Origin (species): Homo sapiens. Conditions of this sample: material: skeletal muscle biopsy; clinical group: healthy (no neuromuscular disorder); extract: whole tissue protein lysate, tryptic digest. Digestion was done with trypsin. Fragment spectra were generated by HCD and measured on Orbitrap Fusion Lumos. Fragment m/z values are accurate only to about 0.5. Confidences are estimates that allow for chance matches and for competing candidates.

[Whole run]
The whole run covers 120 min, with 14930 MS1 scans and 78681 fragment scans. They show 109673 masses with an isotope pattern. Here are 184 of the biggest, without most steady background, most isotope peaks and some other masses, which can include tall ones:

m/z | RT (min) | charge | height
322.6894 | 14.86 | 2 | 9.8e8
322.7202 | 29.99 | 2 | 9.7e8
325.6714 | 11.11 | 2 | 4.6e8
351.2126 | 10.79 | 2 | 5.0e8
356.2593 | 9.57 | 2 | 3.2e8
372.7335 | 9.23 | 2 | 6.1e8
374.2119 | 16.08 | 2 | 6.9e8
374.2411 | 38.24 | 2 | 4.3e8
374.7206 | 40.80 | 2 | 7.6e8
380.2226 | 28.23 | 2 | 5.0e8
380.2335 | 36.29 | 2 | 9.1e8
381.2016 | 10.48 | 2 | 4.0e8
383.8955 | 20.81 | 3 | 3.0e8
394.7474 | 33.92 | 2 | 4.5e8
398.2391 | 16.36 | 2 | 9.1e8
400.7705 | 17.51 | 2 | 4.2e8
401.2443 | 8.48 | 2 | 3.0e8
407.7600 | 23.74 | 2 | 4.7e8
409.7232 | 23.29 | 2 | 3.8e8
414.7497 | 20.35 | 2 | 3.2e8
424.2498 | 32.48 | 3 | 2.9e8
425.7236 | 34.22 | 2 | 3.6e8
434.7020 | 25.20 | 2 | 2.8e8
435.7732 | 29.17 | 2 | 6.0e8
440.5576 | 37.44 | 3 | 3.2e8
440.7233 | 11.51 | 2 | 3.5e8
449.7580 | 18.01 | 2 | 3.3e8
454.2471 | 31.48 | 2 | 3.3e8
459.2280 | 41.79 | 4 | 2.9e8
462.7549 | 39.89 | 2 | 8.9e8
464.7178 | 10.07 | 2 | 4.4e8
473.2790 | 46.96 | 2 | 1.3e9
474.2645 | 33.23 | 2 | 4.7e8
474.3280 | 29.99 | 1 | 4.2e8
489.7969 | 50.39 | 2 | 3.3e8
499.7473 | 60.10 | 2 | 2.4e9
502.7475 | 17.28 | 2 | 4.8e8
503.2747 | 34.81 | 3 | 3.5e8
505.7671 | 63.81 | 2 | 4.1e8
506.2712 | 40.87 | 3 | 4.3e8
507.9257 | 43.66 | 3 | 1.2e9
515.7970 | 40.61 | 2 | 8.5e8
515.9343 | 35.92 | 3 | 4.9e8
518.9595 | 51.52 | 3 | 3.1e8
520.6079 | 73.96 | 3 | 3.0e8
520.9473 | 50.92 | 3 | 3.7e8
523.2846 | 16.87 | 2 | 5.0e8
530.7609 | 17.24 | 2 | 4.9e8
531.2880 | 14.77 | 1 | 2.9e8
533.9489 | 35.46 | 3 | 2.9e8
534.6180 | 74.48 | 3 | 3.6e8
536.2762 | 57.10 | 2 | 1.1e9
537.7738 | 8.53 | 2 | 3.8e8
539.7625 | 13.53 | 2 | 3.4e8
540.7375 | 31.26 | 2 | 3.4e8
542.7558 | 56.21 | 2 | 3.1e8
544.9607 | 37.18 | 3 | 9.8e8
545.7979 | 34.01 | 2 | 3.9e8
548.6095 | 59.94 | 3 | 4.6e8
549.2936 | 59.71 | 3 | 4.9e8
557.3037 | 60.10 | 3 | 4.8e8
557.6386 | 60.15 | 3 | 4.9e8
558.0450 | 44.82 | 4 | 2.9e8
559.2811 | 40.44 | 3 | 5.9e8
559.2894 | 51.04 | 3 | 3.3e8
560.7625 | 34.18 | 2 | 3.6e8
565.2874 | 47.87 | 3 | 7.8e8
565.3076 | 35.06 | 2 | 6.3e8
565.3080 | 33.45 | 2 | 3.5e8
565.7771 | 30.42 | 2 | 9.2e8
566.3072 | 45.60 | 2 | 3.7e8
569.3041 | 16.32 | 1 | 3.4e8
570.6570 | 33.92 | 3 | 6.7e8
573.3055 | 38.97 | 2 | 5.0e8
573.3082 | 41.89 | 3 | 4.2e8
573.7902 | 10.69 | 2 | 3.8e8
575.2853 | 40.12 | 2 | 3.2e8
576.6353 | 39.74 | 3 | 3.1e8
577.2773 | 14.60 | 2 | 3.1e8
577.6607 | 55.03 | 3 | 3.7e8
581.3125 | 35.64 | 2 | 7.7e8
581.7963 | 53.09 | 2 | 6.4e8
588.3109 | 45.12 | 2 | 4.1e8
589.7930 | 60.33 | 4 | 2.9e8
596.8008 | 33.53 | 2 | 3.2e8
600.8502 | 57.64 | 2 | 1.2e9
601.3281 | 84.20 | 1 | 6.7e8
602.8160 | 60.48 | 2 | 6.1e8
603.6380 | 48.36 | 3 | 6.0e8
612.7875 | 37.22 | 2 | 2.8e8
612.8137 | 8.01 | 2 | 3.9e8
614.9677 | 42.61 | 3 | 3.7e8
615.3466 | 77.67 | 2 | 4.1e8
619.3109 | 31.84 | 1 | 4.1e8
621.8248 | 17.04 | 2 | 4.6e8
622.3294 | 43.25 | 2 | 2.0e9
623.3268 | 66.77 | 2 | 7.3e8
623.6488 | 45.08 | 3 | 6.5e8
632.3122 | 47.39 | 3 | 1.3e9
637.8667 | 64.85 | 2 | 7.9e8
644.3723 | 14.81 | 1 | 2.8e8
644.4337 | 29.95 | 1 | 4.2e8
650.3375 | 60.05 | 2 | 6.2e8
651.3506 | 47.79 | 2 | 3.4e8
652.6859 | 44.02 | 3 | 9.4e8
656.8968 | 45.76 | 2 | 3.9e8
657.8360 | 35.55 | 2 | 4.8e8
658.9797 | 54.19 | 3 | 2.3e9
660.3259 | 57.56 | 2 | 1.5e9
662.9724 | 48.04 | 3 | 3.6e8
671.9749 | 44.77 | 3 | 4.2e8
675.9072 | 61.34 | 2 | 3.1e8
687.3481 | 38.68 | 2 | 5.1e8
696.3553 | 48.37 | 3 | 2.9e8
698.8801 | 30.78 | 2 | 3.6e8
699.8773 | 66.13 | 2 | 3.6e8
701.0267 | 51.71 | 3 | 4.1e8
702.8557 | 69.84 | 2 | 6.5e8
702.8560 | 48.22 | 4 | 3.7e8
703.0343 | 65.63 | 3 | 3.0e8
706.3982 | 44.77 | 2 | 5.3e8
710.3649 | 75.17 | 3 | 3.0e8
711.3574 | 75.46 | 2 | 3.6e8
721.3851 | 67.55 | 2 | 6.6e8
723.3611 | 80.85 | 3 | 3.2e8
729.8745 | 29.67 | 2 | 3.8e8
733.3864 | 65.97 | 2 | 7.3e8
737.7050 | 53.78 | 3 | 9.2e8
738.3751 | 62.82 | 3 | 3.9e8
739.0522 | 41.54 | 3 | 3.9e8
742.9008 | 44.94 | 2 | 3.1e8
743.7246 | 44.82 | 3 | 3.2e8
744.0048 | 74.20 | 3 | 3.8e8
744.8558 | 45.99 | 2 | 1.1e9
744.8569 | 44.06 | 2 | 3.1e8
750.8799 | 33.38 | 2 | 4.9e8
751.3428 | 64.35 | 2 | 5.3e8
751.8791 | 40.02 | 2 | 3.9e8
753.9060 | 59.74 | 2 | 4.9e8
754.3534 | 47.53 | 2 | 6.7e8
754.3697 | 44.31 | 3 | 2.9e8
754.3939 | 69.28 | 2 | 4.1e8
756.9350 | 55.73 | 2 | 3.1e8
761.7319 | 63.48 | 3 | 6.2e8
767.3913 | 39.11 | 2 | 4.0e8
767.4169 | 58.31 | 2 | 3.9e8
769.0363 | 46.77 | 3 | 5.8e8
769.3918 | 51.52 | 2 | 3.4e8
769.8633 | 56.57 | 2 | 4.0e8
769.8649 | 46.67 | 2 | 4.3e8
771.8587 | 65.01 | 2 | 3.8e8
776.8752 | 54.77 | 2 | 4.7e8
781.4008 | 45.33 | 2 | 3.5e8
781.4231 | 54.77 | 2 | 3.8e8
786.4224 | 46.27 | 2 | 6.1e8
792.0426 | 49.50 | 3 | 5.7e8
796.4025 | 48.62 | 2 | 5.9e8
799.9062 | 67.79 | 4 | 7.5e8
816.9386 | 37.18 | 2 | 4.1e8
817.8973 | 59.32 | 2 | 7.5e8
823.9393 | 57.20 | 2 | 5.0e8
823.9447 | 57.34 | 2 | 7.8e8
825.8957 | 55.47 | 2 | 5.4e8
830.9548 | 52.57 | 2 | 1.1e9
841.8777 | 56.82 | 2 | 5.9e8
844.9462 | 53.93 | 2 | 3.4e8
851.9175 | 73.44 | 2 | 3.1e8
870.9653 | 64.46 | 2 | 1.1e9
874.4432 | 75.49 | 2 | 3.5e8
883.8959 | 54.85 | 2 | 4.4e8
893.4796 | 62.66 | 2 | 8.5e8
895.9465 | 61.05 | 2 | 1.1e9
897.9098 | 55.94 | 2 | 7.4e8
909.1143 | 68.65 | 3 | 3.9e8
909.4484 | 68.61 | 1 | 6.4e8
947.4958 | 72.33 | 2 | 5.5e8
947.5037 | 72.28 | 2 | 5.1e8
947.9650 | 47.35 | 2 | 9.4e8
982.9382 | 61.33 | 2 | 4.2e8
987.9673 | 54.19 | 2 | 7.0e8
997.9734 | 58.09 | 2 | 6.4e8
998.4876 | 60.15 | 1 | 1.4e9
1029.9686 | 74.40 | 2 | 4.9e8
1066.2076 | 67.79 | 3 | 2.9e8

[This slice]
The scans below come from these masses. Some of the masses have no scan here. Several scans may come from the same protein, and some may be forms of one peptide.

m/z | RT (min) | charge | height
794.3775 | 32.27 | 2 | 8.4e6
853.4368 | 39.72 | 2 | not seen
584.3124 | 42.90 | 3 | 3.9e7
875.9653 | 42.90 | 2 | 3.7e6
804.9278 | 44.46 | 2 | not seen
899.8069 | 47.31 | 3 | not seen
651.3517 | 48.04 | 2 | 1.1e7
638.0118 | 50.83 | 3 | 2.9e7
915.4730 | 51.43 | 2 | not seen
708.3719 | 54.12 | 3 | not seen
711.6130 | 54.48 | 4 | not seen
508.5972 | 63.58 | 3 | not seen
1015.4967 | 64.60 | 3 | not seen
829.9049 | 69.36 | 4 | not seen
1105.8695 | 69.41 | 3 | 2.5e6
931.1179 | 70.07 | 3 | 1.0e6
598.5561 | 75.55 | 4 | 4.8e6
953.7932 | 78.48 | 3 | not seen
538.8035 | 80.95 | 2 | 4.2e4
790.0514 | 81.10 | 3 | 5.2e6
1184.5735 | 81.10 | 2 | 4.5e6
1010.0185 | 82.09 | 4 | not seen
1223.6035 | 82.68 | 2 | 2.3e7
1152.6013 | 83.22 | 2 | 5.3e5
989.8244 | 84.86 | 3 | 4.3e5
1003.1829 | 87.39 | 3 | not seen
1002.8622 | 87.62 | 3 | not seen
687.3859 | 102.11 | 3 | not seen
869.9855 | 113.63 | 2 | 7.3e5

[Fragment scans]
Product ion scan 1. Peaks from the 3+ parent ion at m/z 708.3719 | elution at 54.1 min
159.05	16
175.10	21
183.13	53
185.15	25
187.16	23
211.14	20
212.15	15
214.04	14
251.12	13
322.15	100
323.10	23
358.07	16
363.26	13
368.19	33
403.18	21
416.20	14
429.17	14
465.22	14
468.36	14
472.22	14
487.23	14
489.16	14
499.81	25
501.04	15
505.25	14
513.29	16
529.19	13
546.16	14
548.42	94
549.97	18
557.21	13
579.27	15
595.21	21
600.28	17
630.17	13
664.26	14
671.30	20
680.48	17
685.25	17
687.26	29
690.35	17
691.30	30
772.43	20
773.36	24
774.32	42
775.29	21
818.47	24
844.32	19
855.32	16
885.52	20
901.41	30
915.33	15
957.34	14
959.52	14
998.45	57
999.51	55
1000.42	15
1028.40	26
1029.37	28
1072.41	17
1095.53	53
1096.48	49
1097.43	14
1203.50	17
Peptide: PITC(+57.02)KDELAPPTLHLDFR
Probability: 99%
Competing matches: none in contention
Source protein: Titin (TTN, Q8WZ42)
Matched peaks: 175.10 y1+ | 183.13 a2+ | 211.14 b2+ | 322.15 y2+ | 358.07 b6++ | 472.22 b4+ | 499.81 y8++ | 548.42 y9++ | 600.28 b5+ | 687.26 y5+ | 844.32 b7+ | 901.41 y7+ | 957.34 b8+ or y16++ | 998.45 y8+ | 1028.40 b9+ | 1095.53 y9+

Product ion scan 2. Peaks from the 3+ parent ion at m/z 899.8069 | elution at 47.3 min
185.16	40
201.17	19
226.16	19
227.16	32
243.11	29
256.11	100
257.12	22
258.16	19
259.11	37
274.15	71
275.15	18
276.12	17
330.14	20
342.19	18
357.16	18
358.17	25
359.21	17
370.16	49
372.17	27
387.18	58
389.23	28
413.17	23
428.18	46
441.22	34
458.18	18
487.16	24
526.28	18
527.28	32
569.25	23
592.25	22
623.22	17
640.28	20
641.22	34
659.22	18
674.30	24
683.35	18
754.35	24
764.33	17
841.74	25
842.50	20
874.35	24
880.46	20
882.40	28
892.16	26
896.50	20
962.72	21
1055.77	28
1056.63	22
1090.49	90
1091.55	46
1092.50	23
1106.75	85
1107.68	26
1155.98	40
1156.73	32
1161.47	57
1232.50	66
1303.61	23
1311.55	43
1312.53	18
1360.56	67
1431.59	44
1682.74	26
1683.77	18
Peptide: DSALVTWN(+0.98)KPHDGGKPITNYILEK
Probability: 40%
Competing matches: DSALVTWNKPHDGGKPITNYILEK at M+1 25%; DSALVTWNKPHDGGKPITN(+0.98)YILEK 5%
Source protein: Titin (TTN, Q8WZ42), if the peptide is right
Matched peaks under the best match: 256.11 b3-H2O+ | 274.15 b3+ | 372.17 y3-NH3+ | 387.18 b4+ | 389.23 y3+ | 458.18 a5+ | 569.25 b6-H2O+ or b16+++ | 674.30 b12-H2O++ | 683.35 b12++ | 841.74 y15++ | 880.46 y7+ | 896.50 y16-H2O++ | 1090.49 y9+ | 1091.55 y9+ iso1 | 1106.75 y19++ | 1155.98 y20++

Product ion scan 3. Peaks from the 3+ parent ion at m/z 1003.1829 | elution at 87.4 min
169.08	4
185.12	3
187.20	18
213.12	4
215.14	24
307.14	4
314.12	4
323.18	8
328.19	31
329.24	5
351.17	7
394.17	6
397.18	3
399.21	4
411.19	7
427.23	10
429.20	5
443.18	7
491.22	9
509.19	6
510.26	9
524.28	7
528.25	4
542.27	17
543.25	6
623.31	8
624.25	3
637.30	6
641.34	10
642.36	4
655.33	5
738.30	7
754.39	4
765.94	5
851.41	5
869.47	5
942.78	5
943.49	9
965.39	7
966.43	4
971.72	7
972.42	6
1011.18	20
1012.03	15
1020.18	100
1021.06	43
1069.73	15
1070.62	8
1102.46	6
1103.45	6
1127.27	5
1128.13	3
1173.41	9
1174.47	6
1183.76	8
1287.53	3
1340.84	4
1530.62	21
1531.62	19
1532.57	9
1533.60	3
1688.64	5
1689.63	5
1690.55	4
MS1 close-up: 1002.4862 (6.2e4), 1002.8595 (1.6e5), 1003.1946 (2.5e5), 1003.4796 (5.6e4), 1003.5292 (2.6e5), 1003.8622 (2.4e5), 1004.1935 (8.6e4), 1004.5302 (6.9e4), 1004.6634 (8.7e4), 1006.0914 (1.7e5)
Peptide: TIIVDVLDVPGPVGTPFLAHN(+0.98)LTNESC(+57.02)K
Probability: 80%
Competing matches: TIIVDVLDVPGPVGTPFLAHNLTNESC(+57.02)K at M+1 10%
The 1 Da shift has two readings: isotope or deamidation.
Source protein: Titin (TTN, Q8WZ42)
Matched peaks under the best match: 187.20 a2+ | 215.14 b2+ | 307.14 y2+ | 328.19 b3+ | 394.17 y3+ | 399.21 a4+ | 427.23 b4+ | 524.28 b5-H2O+ | 542.27 b5+ | 543.25 b5+ iso1 | 623.31 b6-H2O+ | 624.25 b6-H2O+ iso1 | 637.30 y5+ | 641.34 b6+ | 642.36 b6+ iso1 | 738.30 y6+ | 754.39 b7+ | 869.47 b8+ | 943.49 y17++ | 972.42 y18++ | 1020.18 y19++ | 1183.76 y22++ | 1287.53 y11+ | 1340.84 y25++

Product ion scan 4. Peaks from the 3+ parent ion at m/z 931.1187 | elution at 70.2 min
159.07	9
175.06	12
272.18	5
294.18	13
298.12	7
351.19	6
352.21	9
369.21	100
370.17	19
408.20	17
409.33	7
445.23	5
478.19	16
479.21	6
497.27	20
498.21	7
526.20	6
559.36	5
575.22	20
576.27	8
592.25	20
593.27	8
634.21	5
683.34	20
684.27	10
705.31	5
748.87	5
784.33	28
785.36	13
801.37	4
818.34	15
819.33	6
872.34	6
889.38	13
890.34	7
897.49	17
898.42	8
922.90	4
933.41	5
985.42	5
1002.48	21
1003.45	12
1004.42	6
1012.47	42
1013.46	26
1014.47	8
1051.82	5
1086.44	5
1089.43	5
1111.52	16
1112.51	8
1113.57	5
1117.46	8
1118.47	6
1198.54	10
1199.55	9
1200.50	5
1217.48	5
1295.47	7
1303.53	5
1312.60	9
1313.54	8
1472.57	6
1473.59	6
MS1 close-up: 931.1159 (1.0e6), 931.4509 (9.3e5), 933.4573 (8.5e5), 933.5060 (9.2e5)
Peptide: PSPPVNPEAIDTTC(+57.02)NSVDLTWQPPR
Probability: 99%
Competing matches: none in contention
Source protein: Titin (TTN, Q8WZ42)
Matched peaks: 159.07 immonium W | 175.06 y1+ | 272.18 y2+ | 352.21 y3-NH3+ | 369.21 y3+ | 370.17 y3+ iso1 | 478.19 b5+ | 497.27 y4+ | 498.21 y4+ iso1 | 575.22 b6-NH3+ | 576.27 b6-NH3+ iso1 | 592.25 b6+ | 593.27 b6+ iso1 | 683.34 y5+ | 684.27 y5+ iso1 | 784.33 y6+ | 785.36 y6+ iso1 | 801.37 b8-NH3+ | 818.34 b8+ | 819.33 b8+ iso1 | 872.34 b9-NH3+ | 889.38 b9+ | 897.49 y7+ | 898.42 y7+ iso1 | 985.42 b10-NH3+ | 1002.48 b10+ | 1003.45 b10+ iso1 | 1012.47 y8+ | 1013.46 y8+ iso1 | 1051.82 y18++ | 1111.52 y9+ | 1112.51 y9+ iso1 | 1117.46 b11+ | 1118.47 b11+ iso1 | 1198.54 y10+ | 1199.55 y10+ iso1 | 1312.60 y11+ | 1313.54 y11+ iso1 | 1472.57 y12+ | 1473.59 y12+ iso1

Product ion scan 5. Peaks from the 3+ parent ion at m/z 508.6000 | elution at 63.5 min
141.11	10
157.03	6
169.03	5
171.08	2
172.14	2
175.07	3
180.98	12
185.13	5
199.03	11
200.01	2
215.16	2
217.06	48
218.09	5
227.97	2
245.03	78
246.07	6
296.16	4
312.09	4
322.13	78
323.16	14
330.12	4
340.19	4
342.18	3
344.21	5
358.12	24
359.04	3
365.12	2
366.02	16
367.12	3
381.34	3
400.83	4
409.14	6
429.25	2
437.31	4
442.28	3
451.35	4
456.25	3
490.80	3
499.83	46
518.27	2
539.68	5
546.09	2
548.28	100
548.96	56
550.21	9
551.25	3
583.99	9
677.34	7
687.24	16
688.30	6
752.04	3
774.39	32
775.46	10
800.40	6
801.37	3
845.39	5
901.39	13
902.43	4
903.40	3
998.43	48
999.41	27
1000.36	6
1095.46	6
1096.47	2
Compared with scan 1, the neutral mass is about 599.32 Da lighter. The peaks in common include that scan's y1+, y2+, y5+, y7+, y8+, y8++, y9+ and y9++. Shifted by that mass: scan 1's b7+ to 245.03 (b2+ here), b9+ to 429.25 (b4+ here).
Peptide: DELAPPTLHLDFR
Probability: 99%
Competing matches: none in contention
Source protein: Titin (TTN, Q8WZ42)
Matched peaks: 157.03 y1-H2O+ | 175.07 y1+ | 217.06 a2+ | 245.03 b2+ | 312.09 b6++ | 322.13 y2+ | 330.12 a3+ | 344.21 y5++ | 358.12 b3+ | 359.04 b3+ iso1 | 366.02 y9+++ | 400.83 y6++ | 429.25 b4+ | 451.35 y7++ | 499.83 y8++ | 548.28 y9++ | 550.21 y4+ | 551.25 y4+ iso1 | 583.99 y10++ | 687.24 y5+ | 688.30 y5+ iso1 | 800.40 y6+ | 801.37 y6+ iso1 | 901.39 y7+ | 902.43 y7+ iso1 | 998.43 y8+ | 999.41 y8+ iso1 | 1095.46 y9+ | 1096.47 y9+ iso1

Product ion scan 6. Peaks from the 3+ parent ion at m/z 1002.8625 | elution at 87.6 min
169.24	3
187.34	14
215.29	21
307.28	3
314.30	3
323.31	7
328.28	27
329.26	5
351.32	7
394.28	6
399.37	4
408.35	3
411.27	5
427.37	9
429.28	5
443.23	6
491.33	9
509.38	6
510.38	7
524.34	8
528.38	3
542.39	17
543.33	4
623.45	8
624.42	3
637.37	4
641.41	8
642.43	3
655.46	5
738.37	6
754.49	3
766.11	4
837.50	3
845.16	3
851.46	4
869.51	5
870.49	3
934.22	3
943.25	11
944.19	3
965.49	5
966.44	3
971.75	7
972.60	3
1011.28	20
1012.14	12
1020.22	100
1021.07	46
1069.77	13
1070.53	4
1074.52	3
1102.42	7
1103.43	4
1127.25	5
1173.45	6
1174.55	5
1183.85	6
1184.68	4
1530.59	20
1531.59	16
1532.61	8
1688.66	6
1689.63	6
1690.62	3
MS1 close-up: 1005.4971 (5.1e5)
Peptide: TIIVDVLDVPGPVGTPFLAHNLTNESC(+57.02)K
Probability: 99%
Competing matches: none in contention
Source protein: Titin (TTN, Q8WZ42)
Matched peaks: 187.34 a2+ | 215.29 b2+ | 307.28 y2+ | 328.28 b3+ | 394.28 y3+ | 399.37 a4+ | 427.37 b4+ | 524.34 b5-H2O+ | 542.39 b5+ | 543.33 b5+ iso1 | 623.45 b6-H2O+ | 624.42 b6-H2O+ iso1 | 637.37 y5+ | 641.41 b6+ | 642.43 b6+ iso1 | 738.37 y6+ | 754.49 b7+ | 766.11 y13++ | 845.16 y15++ | 851.46 y7+ | 869.51 b8+ | 870.49 b8+ iso1 | 943.25 y17++ | 965.49 y8+ | 966.44 y8+ iso1 | 971.75 y18++ | 1011.28 y19-H2O++ | 1020.22 y19++ | 1069.77 y20++ or b21-H2O++ | 1102.42 y9+ | 1103.43 y9+ iso1 | 1127.25 y21++ | 1173.45 y10+ | 1174.55 y10+ iso1 | 1183.85 y22++

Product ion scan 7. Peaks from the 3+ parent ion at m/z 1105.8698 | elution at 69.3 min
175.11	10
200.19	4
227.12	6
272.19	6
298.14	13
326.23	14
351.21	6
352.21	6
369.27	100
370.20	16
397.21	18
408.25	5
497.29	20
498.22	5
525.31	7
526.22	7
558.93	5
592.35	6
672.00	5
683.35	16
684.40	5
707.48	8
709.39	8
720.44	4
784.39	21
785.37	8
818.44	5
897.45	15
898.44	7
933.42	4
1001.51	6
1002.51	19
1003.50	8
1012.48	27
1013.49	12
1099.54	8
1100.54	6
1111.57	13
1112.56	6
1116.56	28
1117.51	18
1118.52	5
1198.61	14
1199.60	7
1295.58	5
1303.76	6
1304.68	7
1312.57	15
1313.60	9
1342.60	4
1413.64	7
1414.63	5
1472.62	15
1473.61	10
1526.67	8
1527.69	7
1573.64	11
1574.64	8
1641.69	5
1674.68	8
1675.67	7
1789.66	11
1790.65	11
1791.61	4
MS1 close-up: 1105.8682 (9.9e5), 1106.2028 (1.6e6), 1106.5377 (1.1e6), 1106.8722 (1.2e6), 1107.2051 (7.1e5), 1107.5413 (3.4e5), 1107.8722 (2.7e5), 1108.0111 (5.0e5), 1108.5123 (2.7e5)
Compared with scan 4, this peptide measures about 524.25 Da heavier. Recurring here: that scan's y5+, y6+, y7+, y8+, y9+, y10+, y11+ and y12+. Moved by the same mass: scan 4's b6+ to 1116.56 (b11+ here), b8+ to 1342.60 (b13+ here), b9+ to 1413.64 (b14+ here), b10+ to 1526.67 (b15+ here), b11+ to 1641.69 (b16+ here).
Peptide: DPIAKPSPPVNPEAIDTTC(+57.02)NSVDLTWQPPR
Probability: 90%
Competing matches: none in contention
Source protein: Titin (TTN, Q8WZ42)
Matched peaks: 175.11 y1+ | 272.19 y2+ | 298.14 a3+ | 326.23 b3+ | 351.21 y3-H2O+ | 352.21 y3-NH3+ | 369.27 y3+ | 370.20 y3+ iso1 | 397.21 b4+ | 497.29 y4+ | 498.22 y4+ iso1 | 525.31 b5+ | 558.93 b11++ | 672.00 b13++ | 683.35 y5+ | 684.40 y5+ iso1 | 707.48 b14++ | 709.39 b7+ | 784.39 y6+ | 785.37 y6+ iso1 | 897.45 y7+ | 898.44 y7+ iso1 | 1002.51 b10+ or b19++ | 1012.48 y8+ | 1013.49 y8+ iso1 | 1099.54 b11-NH3+ | 1111.57 y9+ | 1112.56 y9+ iso1 | 1116.56 b11+ | 1117.51 b11+ iso1 | 1198.61 y10+ | 1199.60 y10+ iso1 | 1312.57 y11+ | 1313.60 y11+ iso1 | 1342.60 b13+ | 1413.64 b14+ | 1414.63 b14+ iso1 | 1472.62 y12+ | 1473.61 y12+ iso1 | 1526.67 b15+ | 1527.69 b15+ iso1 | 1573.64 y13+ | 1574.64 y13+ iso1 | 1641.69 b16+ | 1674.68 y14+ | 1675.67 y14+ iso1 | 1789.66 y15+ | 1790.65 y15+ iso1

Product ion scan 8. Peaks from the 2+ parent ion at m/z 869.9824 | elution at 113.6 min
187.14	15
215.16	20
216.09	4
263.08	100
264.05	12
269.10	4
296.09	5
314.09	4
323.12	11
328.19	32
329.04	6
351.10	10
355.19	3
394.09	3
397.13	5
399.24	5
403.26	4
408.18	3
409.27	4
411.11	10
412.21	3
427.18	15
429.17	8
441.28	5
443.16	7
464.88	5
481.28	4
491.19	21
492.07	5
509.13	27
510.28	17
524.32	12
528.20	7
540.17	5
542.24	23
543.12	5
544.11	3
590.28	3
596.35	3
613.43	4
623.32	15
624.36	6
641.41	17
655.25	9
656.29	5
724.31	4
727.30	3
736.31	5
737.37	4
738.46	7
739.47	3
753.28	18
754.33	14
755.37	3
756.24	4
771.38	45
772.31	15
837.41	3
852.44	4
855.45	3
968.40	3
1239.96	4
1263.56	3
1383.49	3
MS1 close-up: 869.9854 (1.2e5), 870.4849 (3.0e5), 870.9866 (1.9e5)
Compared with scan 6, this peptide measures about 1267.62 Da lighter. Recurring here: scan 6's b2+, b3+, b4+, b5+ and b6+.
Peptide: TIIVDVLDVPGPVGTPF
Probability: 99%
Competing matches: none in contention
Source protein: Titin (TTN, Q8WZ42)
Matched peaks: 187.14 a2+ | 215.16 b2+ | 263.08 y2+ | 328.19 b3+ | 399.24 a4+ | 409.27 b4-H2O+ | 427.18 b4+ | 524.32 b5-H2O+ | 542.24 b5+ | 543.12 b5+ iso1 | 613.43 a6+ | 623.32 b6-H2O+ | 641.41 b6+ | 753.28 y8-H2O+ | 771.38 y8+ | 772.31 y8+ iso1

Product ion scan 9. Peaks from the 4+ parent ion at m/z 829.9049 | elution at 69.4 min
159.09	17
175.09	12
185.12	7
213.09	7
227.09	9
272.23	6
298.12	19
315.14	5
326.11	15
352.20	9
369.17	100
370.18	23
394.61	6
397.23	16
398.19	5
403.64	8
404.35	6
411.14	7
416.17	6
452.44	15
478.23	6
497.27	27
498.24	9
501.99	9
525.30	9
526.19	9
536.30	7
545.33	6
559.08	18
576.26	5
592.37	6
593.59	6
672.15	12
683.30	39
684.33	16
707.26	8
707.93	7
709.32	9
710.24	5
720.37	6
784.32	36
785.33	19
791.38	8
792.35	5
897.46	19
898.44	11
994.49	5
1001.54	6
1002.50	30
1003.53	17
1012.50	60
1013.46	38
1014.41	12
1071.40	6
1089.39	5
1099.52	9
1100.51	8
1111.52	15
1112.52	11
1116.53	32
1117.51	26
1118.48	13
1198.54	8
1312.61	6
Relative to scan 7, this peptide measures about 1.00 Da heavier. Shared peaks include that scan's y4+, y5+, y6+, y7+, y8+, y9+, y10+ and y11+.
Peptide: DPIAKPSPPVN(+0.98)PEAIDTTC(+57.02)NSVDLTWQPPR
Probability: 65%
Competing matches: DPIAKPSPPVNPEAIDTTC(+57.02)NSVDLTWQPPR at M+1 15%; DPIAKPSPPVNPEAIDTTC(+57.02)N(+0.98)SVDLTWQPPR 5%
Source protein: Titin (TTN, Q8WZ42)
Matched peaks under the best match: 159.09 immonium W | 175.09 y1+ | 213.09 b2+ | 272.23 y2+ | 298.12 a3+ | 326.11 b3+ | 352.20 y3-NH3+ | 369.17 y3+ | 370.18 y3+ iso1 | 397.23 b4+ | 398.19 b4+ iso1 | 403.64 b8++ | 452.44 b9++ | 497.27 y4+ | 498.24 y4+ iso1 | 501.99 b10++ | 525.30 b5+ | 672.15 b13++ | 683.30 y5+ | 684.33 y5+ iso1 | 707.93 b14++ | 709.32 b7+ | 710.24 b7+ iso1 | 784.32 y6+ | 785.33 y6+ iso1 | 897.46 y7+ | 898.44 y7+ iso1 | 1002.50 b10+ | 1003.53 b10+ iso1 | 1012.50 y8+ | 1013.46 y8+ iso1 | 1099.52 b11-H2O+ | 1111.52 y9+ | 1112.52 y9+ iso1 | 1198.54 y10+ | 1312.61 y11+

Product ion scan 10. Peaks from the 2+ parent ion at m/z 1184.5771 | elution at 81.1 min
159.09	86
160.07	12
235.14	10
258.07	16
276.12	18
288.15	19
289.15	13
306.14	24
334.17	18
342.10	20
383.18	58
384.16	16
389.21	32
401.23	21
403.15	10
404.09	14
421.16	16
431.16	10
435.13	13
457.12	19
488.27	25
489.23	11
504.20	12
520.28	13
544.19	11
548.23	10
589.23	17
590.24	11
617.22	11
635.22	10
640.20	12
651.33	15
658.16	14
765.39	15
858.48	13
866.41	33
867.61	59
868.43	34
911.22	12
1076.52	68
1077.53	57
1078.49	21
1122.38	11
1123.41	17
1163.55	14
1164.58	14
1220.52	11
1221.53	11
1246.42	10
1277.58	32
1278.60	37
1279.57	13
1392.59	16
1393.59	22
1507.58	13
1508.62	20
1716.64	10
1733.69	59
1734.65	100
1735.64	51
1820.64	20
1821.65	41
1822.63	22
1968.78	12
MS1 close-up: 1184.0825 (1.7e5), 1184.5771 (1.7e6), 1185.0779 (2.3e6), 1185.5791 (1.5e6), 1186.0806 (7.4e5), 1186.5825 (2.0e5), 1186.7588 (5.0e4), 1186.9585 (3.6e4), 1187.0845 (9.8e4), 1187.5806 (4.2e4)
Peptide: LTWFSPEDDGGSPITNYVIEK
Probability: 99%
Competing matches: none in contention
Source protein: Titin (TTN, Q8WZ42)
Matched peaks: 159.09 immonium W | 258.07 y2-H2O+ | 276.12 y2+ | 383.18 b3-H2O+ | 384.16 b3-H2O+ iso1 | 389.21 y3+ | 401.23 b3+ | 488.27 y4+ | 489.23 y4+ iso1 | 520.28 a4+ | 548.23 b4+ | 617.22 b5-H2O+ | 635.22 b5+ | 651.33 y5+ | 765.39 y6+ | 858.48 y16-H2O++ | 866.41 y7+ | 867.61 y16++ | 911.22 y17++ | 1076.52 y9+ | 1077.53 y9+ iso1 | 1163.55 y10+ | 1220.52 y11+ | 1221.53 y11+ iso1 | 1277.58 y12+ | 1392.59 y13+ | 1507.58 y14+ | 1733.69 y16+

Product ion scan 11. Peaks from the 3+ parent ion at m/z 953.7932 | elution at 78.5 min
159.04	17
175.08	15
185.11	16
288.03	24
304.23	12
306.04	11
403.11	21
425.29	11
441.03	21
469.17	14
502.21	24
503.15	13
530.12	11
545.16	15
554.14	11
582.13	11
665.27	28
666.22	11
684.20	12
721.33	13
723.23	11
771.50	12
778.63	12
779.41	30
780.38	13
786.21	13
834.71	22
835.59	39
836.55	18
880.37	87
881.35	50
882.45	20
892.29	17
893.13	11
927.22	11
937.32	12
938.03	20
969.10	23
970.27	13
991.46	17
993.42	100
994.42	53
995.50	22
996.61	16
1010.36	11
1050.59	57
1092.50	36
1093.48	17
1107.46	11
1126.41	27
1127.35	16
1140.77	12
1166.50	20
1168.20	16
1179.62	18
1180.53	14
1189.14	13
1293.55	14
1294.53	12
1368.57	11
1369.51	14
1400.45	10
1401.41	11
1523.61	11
Peptide: DSCYLTWKEPLDDGGSVITNYVVER
Probability: 99%
Competing matches: none in contention
Source protein: Titin (TTN, Q8WZ42)
Matched peaks: 159.04 immonium W | 175.08 y1+ | 288.03 b3-H2O+ | 304.23 y2+ | 306.04 b3+ | 403.11 y3+ | 469.17 b4+ | 502.21 y4+ | 554.14 a5+ | 582.13 b5+ | 665.27 y5+ | 666.22 y5+ iso1 | 779.41 y6+ | 780.38 y6+ iso1 | 880.37 y7+ | 881.35 y7+ iso1 | 993.42 y8+ | 994.42 y8+ iso1 | 1092.50 y9+ | 1093.48 y9+ iso1 | 1126.41 b9+ | 1127.35 b9+ iso1 | 1179.62 y10+ or b21++ | 1293.55 y12+ | 1294.53 y12+ iso1 | 1523.61 y14+

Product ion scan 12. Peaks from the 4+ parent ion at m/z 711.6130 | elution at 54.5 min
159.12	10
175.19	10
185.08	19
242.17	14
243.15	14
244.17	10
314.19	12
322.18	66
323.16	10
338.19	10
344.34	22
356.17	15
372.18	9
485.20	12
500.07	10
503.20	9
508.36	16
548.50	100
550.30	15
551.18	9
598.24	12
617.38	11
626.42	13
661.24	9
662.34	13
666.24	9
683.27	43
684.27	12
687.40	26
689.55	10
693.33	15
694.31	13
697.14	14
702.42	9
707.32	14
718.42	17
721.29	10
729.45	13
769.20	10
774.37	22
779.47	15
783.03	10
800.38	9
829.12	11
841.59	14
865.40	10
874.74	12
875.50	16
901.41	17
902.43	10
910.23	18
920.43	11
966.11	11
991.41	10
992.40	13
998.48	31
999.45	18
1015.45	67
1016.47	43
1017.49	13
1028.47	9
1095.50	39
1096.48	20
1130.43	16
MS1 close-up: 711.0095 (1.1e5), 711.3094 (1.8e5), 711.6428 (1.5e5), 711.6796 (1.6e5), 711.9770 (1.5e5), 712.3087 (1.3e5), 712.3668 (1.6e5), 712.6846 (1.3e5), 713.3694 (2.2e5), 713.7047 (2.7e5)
Compared with scan 1, the neutral mass is about 720.33 Da heavier. Shared peaks include scan 1's y1+, y2+, y5+, y7+, y8+, y9+ and y9++. Shifted by that mass, divided by the ion's charge: scan 1's b6++ to 718.42 (b12++ here).
Peptide: PSFC(+57.02)TKPITC(+57.02)KDELAPPTLHLDFR
Probability: 99%
Competing matches: none in contention
Source protein: Titin (TTN, Q8WZ42)
Matched peaks: 175.19 y1+ | 185.08 b2+ | 314.19 b3-H2O+ | 322.18 y2+ | 344.34 y5++ | 548.50 y9++ | 550.30 y4+ | 687.40 y5+ | 707.32 precursor-H2O++++ | 718.42 b12++ | 721.29 b6+ | 783.03 b13++ | 800.38 y6+ or b7-H2O+ | 901.41 y7+ | 902.43 y7+ iso1 | 998.48 y8+ | 999.45 y8+ iso1 | 1015.45 b9-NH3+ | 1016.47 b9-NH3+ iso1 | 1095.50 y9+ | 1096.48 y9+ iso1

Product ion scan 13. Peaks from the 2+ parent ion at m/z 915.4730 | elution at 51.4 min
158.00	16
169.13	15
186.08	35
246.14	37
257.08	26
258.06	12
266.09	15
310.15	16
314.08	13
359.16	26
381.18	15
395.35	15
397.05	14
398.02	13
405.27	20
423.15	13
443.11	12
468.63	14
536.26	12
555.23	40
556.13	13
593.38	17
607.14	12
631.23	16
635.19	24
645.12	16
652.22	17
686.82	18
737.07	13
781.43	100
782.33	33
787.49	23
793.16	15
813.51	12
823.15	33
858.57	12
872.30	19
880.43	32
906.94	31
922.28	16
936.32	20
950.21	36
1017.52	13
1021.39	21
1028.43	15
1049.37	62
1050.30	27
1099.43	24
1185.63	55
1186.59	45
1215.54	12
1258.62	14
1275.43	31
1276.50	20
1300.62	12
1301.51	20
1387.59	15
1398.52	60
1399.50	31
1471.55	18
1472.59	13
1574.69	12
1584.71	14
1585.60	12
Peptide: NAAGESDPAHVPEPVLVK
Probability: 99%
Competing matches: none in contention
Source protein: Titin (TTN, Q8WZ42)
Matched peaks: 158.00 a2+ | 186.08 b2+ | 246.14 y2+ | 257.08 b3+ | 314.08 b4+ | 359.16 y3+ | 443.11 b5+ | 555.23 y5+ | 556.13 y5+ iso1 | 593.38 y11++ | 645.12 b7+ | 686.82 b14++ | 781.43 y7+ | 782.33 y7+ iso1 | 787.49 y15++ | 823.15 y16++ | 858.57 y17++ | 880.43 y8+ | 922.28 a10+ | 950.21 b10+ | 1017.52 y9+ | 1021.39 a11+ | 1049.37 b11+ | 1050.30 b11+ iso1 | 1185.63 y11+ | 1186.59 y11+ iso1 | 1275.43 b13+ | 1276.50 b13+ iso1 | 1300.62 y12+ | 1387.59 y13+ | 1471.55 b15+ | 1472.59 b15+ iso1 | 1584.71 b16+ | 1585.60 b16+ iso1

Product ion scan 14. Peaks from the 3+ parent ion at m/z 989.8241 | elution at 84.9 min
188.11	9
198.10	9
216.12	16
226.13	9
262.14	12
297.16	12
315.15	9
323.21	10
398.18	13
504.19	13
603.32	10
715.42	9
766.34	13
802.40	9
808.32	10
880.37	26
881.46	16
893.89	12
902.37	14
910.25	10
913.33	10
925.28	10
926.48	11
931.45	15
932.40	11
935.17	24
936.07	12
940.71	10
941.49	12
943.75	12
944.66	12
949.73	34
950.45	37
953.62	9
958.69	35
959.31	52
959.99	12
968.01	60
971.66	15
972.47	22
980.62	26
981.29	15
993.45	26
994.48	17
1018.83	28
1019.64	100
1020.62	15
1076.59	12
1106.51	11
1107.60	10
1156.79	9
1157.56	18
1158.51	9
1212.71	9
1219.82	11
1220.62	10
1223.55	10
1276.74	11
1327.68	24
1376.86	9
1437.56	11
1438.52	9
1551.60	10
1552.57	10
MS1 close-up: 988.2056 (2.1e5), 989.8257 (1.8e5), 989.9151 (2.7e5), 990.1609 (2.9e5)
Peptide: NTVTLTWNPPKYDGGSEIIN(+0.98)YVLESR
Probability: 65%
Competing matches: NTVTLTWN(+0.98)PPKYDGGSEIINYVLESR 20%
Localization is not certain.
Source protein: Titin (TTN, Q8WZ42)
Matched peaks under the best match: 188.11 a2+ | 198.10 b2-H2O+ | 216.12 b2+ | 262.14 y2+ | 297.16 b3-H2O+ | 315.15 b3+ | 398.18 b4-H2O+ | 504.19 y4+ | 603.32 y5+ | 766.34 y6+ | 913.33 b8-NH3+ or y16-H2O++ | 1019.64 y18++ | 1076.59 y19++ | 1106.51 b10-H2O+ | 1223.55 b22-H2O++ | 1276.74 y22++ | 1376.86 y24++ | 1437.56 y13+ | 1438.52 y13+ iso1

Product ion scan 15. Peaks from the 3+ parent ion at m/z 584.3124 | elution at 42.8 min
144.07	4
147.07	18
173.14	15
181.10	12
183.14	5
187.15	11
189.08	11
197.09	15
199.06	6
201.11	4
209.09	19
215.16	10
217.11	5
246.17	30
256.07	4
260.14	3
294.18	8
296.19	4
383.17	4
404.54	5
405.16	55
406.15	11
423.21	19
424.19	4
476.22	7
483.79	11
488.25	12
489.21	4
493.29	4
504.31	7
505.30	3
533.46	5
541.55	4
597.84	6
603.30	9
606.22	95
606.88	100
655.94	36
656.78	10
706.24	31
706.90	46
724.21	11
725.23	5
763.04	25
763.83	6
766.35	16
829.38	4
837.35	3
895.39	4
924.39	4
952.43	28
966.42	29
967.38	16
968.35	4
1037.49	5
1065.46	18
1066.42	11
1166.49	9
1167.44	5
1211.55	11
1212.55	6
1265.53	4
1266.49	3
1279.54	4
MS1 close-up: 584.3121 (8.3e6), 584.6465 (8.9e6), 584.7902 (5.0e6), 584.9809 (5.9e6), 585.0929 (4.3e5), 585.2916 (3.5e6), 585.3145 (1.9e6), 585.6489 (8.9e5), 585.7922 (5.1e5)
Peptide: EPITVPERPEDLEVK
Probability: 99%
Competing matches: none in contention
Source protein: Titin (TTN, Q8WZ42)
Matched peaks: 147.07 y1+ | 199.06 a2+ | 209.09 b2-H2O+ | 246.17 y2+ | 423.21 b4-H2O+ | 424.19 b4-H2O+ iso1 | 488.25 y4+ | 489.21 y4+ iso1 | 493.29 y8++ | 603.30 y5+ | 606.22 y10++ | 655.94 y11++ | 706.24 y12++ | 763.04 y13++ | 766.35 b7+ | 829.38 y7+ | 1211.55 y10+ | 1212.55 y10+ iso1

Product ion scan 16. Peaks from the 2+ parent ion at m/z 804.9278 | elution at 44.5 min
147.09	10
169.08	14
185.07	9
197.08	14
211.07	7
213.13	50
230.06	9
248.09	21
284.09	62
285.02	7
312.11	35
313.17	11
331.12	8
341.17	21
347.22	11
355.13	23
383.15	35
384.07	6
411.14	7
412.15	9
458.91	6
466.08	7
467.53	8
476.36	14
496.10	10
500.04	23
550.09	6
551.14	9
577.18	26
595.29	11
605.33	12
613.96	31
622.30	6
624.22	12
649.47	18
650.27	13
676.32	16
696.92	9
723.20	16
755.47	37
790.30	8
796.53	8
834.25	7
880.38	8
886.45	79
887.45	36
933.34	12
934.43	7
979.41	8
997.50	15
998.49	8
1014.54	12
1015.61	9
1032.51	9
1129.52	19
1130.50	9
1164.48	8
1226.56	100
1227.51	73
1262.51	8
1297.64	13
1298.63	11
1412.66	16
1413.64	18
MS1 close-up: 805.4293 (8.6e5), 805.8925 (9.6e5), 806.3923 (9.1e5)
Peptide: VPDAPDQPIVTEVTK
Probability: 99%
Competing matches: none in contention
Source protein: Titin (TTN, Q8WZ42)
Matched peaks: 147.09 y1+ | 169.08 a2+ | 197.08 b2+ | 230.06 y2-H2O+ | 248.09 y2+ | 284.09 a3+ | 312.11 b3+ | 347.22 y3+ | 355.13 a4+ | 383.15 b4+ | 384.07 b4+ iso1 | 476.36 y4+ | 577.18 b6-H2O+ or y5+ | 595.29 b6+ | 613.96 y11++ | 649.47 y12++ | 676.32 y6+ | 723.20 b7+ | 755.47 y14++ | 886.45 y8+ | 887.45 y8+ iso1 | 933.34 b9+ | 934.43 b9+ iso1 | 997.50 y9-NH3+ | 998.49 y9-NH3+ iso1 | 1014.54 y9+ | 1015.61 y9+ iso1 | 1032.51 b10+ | 1129.52 y10+ | 1130.50 y10+ iso1 | 1226.56 y11+ | 1227.51 y11+ iso1 | 1262.51 b12+ | 1297.64 y12+ | 1298.63 y12+ iso1 | 1412.66 y13+

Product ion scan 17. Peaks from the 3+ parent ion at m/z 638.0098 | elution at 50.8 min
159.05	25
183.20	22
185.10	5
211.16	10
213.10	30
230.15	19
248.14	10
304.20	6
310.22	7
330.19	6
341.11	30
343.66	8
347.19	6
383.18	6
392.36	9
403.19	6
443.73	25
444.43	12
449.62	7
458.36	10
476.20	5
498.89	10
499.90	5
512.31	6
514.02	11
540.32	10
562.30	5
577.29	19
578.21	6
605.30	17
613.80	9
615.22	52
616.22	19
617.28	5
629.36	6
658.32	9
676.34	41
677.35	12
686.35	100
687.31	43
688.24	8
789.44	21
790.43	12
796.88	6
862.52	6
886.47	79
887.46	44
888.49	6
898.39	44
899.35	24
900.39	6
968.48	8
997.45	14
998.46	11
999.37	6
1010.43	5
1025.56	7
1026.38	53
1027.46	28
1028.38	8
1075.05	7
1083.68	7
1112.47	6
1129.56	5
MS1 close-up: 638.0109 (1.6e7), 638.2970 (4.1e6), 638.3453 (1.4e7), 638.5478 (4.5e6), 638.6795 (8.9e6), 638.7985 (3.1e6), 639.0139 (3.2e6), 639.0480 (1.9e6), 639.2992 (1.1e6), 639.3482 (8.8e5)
Compared with scan 16, the neutral mass is about 303.17 Da heavier. Recurring here: scan 16's y2+, y3+, y4+, y6+, y8+, y10+ and y11++. Moved by the same mass: that scan's b3+ to 615.22 (b5+ here), b4+ to 686.35 (b6+ here), b6+ to 898.39 (b8+ here), b7+ to 1026.38 (b9+ here).
Peptide: FRVPDAPDQPIVTEVTK
Probability: 99%
Competing matches: none in contention
Source protein: Titin (TTN, Q8WZ42)
Matched peaks: 230.15 y2-H2O+ | 248.14 y2+ | 304.20 b2+ | 330.19 y3-NH3+ | 343.66 b6++ | 347.19 y3+ | 392.36 b7++ | 403.19 b3+ | 443.73 y8++ | 449.62 b8++ | 476.20 y4+ | 498.89 y9-H2O++ | 514.02 b9++ | 562.30 b10++ | 577.29 y5+ | 578.21 y5+ iso1 | 605.30 y11-NH3++ or y11-H2O++ | 613.80 y11++ | 615.22 b5+ | 616.22 b5+ iso1 | 658.32 y6-H2O+ or a6+ | 676.34 y6+ | 677.35 y6+ iso1 | 686.35 b6+ | 687.31 b6+ iso1 | 789.44 y7+ | 790.43 y7+ iso1 | 886.47 y8+ | 887.46 y8+ iso1 | 898.39 b8+ | 899.35 b8+ iso1 | 1026.38 b9+ | 1027.46 b9+ iso1 | 1129.56 y10+

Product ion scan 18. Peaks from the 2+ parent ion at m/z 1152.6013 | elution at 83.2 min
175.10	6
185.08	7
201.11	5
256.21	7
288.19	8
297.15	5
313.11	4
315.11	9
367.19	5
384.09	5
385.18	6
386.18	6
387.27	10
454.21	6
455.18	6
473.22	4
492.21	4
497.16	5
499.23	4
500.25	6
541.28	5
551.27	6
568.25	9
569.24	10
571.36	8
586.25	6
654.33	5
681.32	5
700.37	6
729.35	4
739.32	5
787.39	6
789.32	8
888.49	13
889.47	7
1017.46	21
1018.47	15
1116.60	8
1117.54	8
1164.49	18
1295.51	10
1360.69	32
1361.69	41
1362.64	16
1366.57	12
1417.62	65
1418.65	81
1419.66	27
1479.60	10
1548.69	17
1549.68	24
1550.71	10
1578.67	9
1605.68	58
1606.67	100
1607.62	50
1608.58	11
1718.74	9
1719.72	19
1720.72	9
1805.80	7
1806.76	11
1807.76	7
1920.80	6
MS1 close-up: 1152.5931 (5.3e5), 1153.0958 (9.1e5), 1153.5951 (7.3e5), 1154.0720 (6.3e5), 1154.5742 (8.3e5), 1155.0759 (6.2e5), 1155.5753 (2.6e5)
Peptide: IAAENSIGMGPFVETSEALVIR
Probability: 99%
Competing matches: none in contention
Source protein: Titin (TTN, Q8WZ42)
Matched peaks: 175.10 y1+ | 185.08 b2+ | 256.21 b3+ | 288.19 y2+ | 367.19 b4-H2O+ | 385.18 b4+ | 387.27 y3+ | 499.23 b5+ | 500.25 y4+ | 568.25 b6-H2O+ | 569.24 b6-NH3+ | 571.36 y5+ | 586.25 b6+ | 681.32 b7-H2O+ | 700.37 y6+ | 739.32 b8-NH3+ | 787.39 y7+ | 888.49 y8+ | 889.47 y8+ iso1 | 1017.46 y9+ | 1018.47 y9+ iso1 | 1116.60 y10+ | 1360.69 y12+ | 1417.62 y13+ | 1548.69 y14+ | 1605.68 y15+ | 1718.74 y16+ | 1805.80 y17+

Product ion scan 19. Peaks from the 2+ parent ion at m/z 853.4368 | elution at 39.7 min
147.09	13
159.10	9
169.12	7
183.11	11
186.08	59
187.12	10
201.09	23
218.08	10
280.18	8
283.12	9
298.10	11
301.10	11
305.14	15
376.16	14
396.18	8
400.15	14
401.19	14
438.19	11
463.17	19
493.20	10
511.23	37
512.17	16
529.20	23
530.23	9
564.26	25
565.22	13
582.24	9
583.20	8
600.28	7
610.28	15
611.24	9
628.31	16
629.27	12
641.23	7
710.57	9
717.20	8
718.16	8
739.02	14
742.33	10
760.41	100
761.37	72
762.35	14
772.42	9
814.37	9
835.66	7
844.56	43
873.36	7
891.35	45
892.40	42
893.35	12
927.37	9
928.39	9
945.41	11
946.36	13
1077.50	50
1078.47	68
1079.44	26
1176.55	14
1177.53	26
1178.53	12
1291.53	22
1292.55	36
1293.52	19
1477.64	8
Peptide: EVGKDVWMPVTSASAK at M+1
Probability: 99%
Competing matches: none in contention
Source protein: Titin (TTN, Q8WZ42)
Matched peaks: 147.09 y1+ | 159.10 immonium W | 201.09 a2+ or y2-NH3+ | 218.08 y2+ | 305.14 y3+ | 376.16 y4+ | 396.18 b4-H2O+ | 463.17 y5+ | 511.23 b5-H2O+ | 529.20 b5+ | 530.23 b5+ iso1 | 564.26 y6+ | 600.28 a6+ | 610.28 b6-H2O+ | 628.31 b6+ | 710.57 y13++ | 739.02 y14++ | 742.33 y8-H2O+ | 760.41 y8+ | 814.37 b7+ | 873.36 y9-H2O+ | 891.35 y9+ | 927.37 b8-H2O+ | 945.41 b8+ | 1077.50 y10+ | 1176.55 y11+ | 1291.53 y12+

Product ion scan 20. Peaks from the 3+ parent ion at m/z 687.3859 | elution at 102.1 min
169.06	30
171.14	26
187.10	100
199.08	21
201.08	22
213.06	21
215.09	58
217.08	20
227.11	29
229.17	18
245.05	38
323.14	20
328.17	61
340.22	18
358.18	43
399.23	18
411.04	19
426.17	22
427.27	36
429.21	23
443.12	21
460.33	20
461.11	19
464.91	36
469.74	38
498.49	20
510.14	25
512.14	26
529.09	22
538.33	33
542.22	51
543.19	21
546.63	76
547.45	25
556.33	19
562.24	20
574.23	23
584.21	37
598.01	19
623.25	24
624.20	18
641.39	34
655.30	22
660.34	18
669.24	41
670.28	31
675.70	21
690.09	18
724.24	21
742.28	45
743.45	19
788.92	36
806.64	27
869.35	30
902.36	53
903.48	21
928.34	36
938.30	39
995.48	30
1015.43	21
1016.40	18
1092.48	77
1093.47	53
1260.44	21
Relative to scan 8, this peptide measures about 321.19 Da heavier. The peaks in common include that scan's b2+, b3+, b4+, b5+ and b6+. Moved by the same mass: that scan's y2+ to 584.21 (y5+ here), y8+ to 1092.48 (y11+ here).
Peptide: TIIVDVLDVPGPVGTPFLAH
Probability: 99%
Competing matches: none in contention
Source protein: Titin (TTN, Q8WZ42)
Matched peaks: 187.10 a2+ | 215.09 b2+ | 227.11 y2+ | 328.17 b3+ | 340.22 y3+ | 399.23 a4+ | 427.27 b4+ | 469.74 y9++ | 498.49 y10++ | 542.22 b5+ | 543.19 b5+ iso1 | 546.63 y11++ | 562.24 b11++ | 584.21 y5+ | 623.25 b6-H2O+ | 641.39 b6+ | 660.34 b13++ | 724.24 y7-H2O+ | 742.28 y7+ | 743.45 y7+ iso1 | 869.35 b8+ | 938.30 y9+ | 995.48 y10+ | 1092.48 y11+ | 1093.47 y11+ iso1

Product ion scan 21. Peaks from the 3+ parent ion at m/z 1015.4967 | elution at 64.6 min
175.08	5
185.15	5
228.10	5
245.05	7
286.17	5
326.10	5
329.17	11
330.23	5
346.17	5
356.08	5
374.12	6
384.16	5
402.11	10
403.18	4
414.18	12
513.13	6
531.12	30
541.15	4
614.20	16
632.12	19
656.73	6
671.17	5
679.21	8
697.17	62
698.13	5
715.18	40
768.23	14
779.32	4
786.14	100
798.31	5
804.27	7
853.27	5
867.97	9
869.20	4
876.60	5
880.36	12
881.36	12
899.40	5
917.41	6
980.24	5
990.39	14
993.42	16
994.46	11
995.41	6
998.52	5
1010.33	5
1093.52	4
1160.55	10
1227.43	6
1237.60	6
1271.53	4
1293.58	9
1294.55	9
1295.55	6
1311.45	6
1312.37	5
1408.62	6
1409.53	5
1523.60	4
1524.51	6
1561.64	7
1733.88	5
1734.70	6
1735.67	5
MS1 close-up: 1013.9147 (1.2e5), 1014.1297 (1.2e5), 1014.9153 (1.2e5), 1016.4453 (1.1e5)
Against scan 11, this peptide measures about 185.11 Da heavier. Recurring here: scan 11's y1+, y6+, y7+, y8+, y12+ and y14+. Moved by the same mass: scan 11's b9+ to 1311.45 (b10+ here).
Peptide: KDSC(+57.02)YLTWKEPLDDGGSVITNYVVER
Probability: 90%
Competing matches: none in contention
Source protein: Titin (TTN, Q8WZ42)
Matched peaks: 175.08 y1+ | 286.17 y2-H2O+ | 384.16 b6++ | 779.32 y6+ | 876.60 b14++ | 880.36 y7+ | 993.42 y8+ | 994.46 y8+ iso1 | 1293.58 y12+ | 1294.55 b10-NH3+ | 1295.55 b10-NH3+ iso1 | 1311.45 b10+ | 1312.37 b10+ iso1 | 1523.60 y14+ | 1733.88 y16+ | 1734.70 b14-NH3+ | 1735.67 b14-NH3+ iso1

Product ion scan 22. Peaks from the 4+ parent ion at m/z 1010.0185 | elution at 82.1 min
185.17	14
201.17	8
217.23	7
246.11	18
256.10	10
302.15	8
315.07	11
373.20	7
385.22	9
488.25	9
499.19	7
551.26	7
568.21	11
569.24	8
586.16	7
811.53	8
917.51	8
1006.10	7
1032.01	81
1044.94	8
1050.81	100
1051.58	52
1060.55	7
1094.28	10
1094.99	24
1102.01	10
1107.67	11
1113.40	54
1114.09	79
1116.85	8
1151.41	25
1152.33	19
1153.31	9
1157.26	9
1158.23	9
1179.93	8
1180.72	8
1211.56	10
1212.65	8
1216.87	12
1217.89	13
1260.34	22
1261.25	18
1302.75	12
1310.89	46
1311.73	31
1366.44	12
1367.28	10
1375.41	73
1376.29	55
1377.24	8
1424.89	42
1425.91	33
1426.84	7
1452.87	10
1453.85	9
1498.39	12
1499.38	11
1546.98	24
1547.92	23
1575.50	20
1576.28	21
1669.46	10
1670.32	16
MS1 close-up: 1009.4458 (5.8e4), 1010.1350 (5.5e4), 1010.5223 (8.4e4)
Peptide: IAAENSIGMGPFVETSEALVIREPITVPERPEDLEVK at M+1
Probability: 80%
Competing matches: IAAEN(+0.98)SIGMGPFVETSEALVIREPITVPERPEDLEVK 5%
Source protein: Titin (TTN, Q8WZ42)
Matched peaks under the best match: 185.17 b2+ | 246.11 y2+ | 256.10 b3+ | 302.15 y5++ | 385.22 b4+ | 488.25 y4+ | 499.19 b5+ | 568.21 b6-H2O+ | 917.51 y24+++ | 1032.01 y27+++ | 1050.81 y28+++ | 1060.55 y18++ | 1094.28 y29+++ | 1113.40 y30+++ | 1116.85 y19++ | 1211.56 y10+ | 1212.65 y10+ iso1 | 1216.87 y21++ | 1260.34 y22++ | 1310.89 y23++ or y11+ | 1366.44 y24-H2O++ | 1375.41 y24++ | 1424.89 y25++ | 1452.87 b28-H2O++ | 1498.39 y26++ | 1546.98 y27++ | 1575.50 y28++ | 1669.46 y30++

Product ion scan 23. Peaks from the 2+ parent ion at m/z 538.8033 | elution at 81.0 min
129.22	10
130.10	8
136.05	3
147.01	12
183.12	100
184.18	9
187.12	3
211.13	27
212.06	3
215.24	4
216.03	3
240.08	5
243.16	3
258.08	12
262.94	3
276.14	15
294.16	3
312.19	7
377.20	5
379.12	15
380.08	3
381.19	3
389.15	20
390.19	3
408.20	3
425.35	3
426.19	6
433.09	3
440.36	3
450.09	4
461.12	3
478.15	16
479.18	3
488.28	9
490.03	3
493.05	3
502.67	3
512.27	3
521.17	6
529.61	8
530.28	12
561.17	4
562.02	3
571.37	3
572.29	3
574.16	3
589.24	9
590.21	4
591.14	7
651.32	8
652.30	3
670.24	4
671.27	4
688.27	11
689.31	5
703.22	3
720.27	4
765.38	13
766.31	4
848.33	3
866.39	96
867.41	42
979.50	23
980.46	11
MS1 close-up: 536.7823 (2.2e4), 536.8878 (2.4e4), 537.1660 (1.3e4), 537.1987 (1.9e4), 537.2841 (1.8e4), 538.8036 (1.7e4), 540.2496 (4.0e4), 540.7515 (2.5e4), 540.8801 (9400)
Against scan 10, the neutral mass is about 1291.55 Da lighter. Recurring here: that scan's y2+, y3+, y4+, y5+, y6+ and y7+.
Peptide: PITNYVIEK
Probability: 99%
Competing matches: none in contention
Source protein: Titin (TTN, Q8WZ42)
Matched peaks: 136.05 immonium Y | 147.01 y1+ | 183.12 a2+ | 211.13 b2+ | 258.08 y2-H2O+ | 276.14 y2+ | 294.16 b3-H2O+ | 312.19 b3+ | 389.15 y3+ | 390.19 y3+ iso1 | 408.20 b4-H2O+ | 426.19 b4+ | 488.28 y4+ | 529.61 precursor-H2O++ | 572.29 b5-NH3+ | 589.24 b5+ | 590.21 b5+ iso1 | 651.32 y5+ | 652.30 y5+ iso1 | 670.24 b6-H2O+ | 671.27 b6-NH3+ | 688.27 b6+ | 689.31 b6+ iso1 | 765.38 y6+ | 766.31 y6+ iso1 | 848.33 y7-H2O+ | 866.39 y7+ | 867.41 y7+ iso1 | 979.50 y8+ | 980.46 y8+ iso1

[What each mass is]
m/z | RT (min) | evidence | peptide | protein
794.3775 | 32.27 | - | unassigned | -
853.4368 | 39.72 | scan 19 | EVGKDVWMPVTSASAK at M+1 | TTN
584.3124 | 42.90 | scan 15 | EPITVPERPEDLEVK | TTN
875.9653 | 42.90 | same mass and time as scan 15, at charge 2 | EPITVPERPEDLEVK | TTN
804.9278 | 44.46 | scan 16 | VPDAPDQPIVTEVTK | TTN
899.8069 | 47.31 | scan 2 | DSALVTWN(+0.98)KPHDGGKPITNYILEK (only a guess) | TTN, if the peptide is right
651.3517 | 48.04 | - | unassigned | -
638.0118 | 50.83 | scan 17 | FRVPDAPDQPIVTEVTK | TTN
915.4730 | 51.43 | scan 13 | NAAGESDPAHVPEPVLVK | TTN
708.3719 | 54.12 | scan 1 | PITC(+57.02)KDELAPPTLHLDFR | TTN
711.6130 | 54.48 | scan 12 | PSFC(+57.02)TKPITC(+57.02)KDELAPPTLHLDFR | TTN
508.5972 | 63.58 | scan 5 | DELAPPTLHLDFR | TTN
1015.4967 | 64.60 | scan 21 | KDSC(+57.02)YLTWKEPLDDGGSVITNYVVER | TTN
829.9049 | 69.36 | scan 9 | DPIAKPSPPVN(+0.98)PEAIDTTC(+57.02)NSVDLTWQPPR (modification uncertain) | TTN
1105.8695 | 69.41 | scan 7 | DPIAKPSPPVNPEAIDTTC(+57.02)NSVDLTWQPPR | TTN
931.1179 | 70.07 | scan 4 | PSPPVNPEAIDTTC(+57.02)NSVDLTWQPPR | TTN
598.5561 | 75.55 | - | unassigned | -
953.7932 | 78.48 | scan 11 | DSCYLTWKEPLDDGGSVITNYVVER | TTN
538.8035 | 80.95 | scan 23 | PITNYVIEK | TTN
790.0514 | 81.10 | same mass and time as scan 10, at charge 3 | LTWFSPEDDGGSPITNYVIEK | TTN
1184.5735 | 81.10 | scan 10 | LTWFSPEDDGGSPITNYVIEK | TTN
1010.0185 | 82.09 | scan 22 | IAAENSIGMGPFVETSEALVIREPITVPERPEDLEVK at M+1 (modification uncertain) | TTN
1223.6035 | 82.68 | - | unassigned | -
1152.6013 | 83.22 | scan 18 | IAAENSIGMGPFVETSEALVIR | TTN
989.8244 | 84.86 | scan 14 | NTVTLTWNPPKYDGGSEIIN(+0.98)YVLESR (site uncertain) | TTN
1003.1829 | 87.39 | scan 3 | TIIVDVLDVPGPVGTPFLAHN(+0.98)LTNESC(+57.02)K (uncertain) | TTN
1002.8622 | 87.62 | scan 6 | TIIVDVLDVPGPVGTPFLAHNLTNESC(+57.02)K | TTN
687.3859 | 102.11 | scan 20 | TIIVDVLDVPGPVGTPFLAH | TTN
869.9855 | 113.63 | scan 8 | TIIVDVLDVPGPVGTPF | TTN

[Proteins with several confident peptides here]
- Scans 1, 3, 4, 5, 6, 7, 8, 9, 10, 11, 12, 13, 14, 15, 16, 17, 18, 19, 20, 21, 22 and 23: 20 peptides of Titin (TTN, Q8WZ42). These scans cover residues 17534-17582, 17617-17653, 17658-17683, 17729-17752, 17880-17895, 17936-17952, 18035-18064, 18120-18137 and 18250-18275 of its 34350 residues. Scan 2 may belong here too.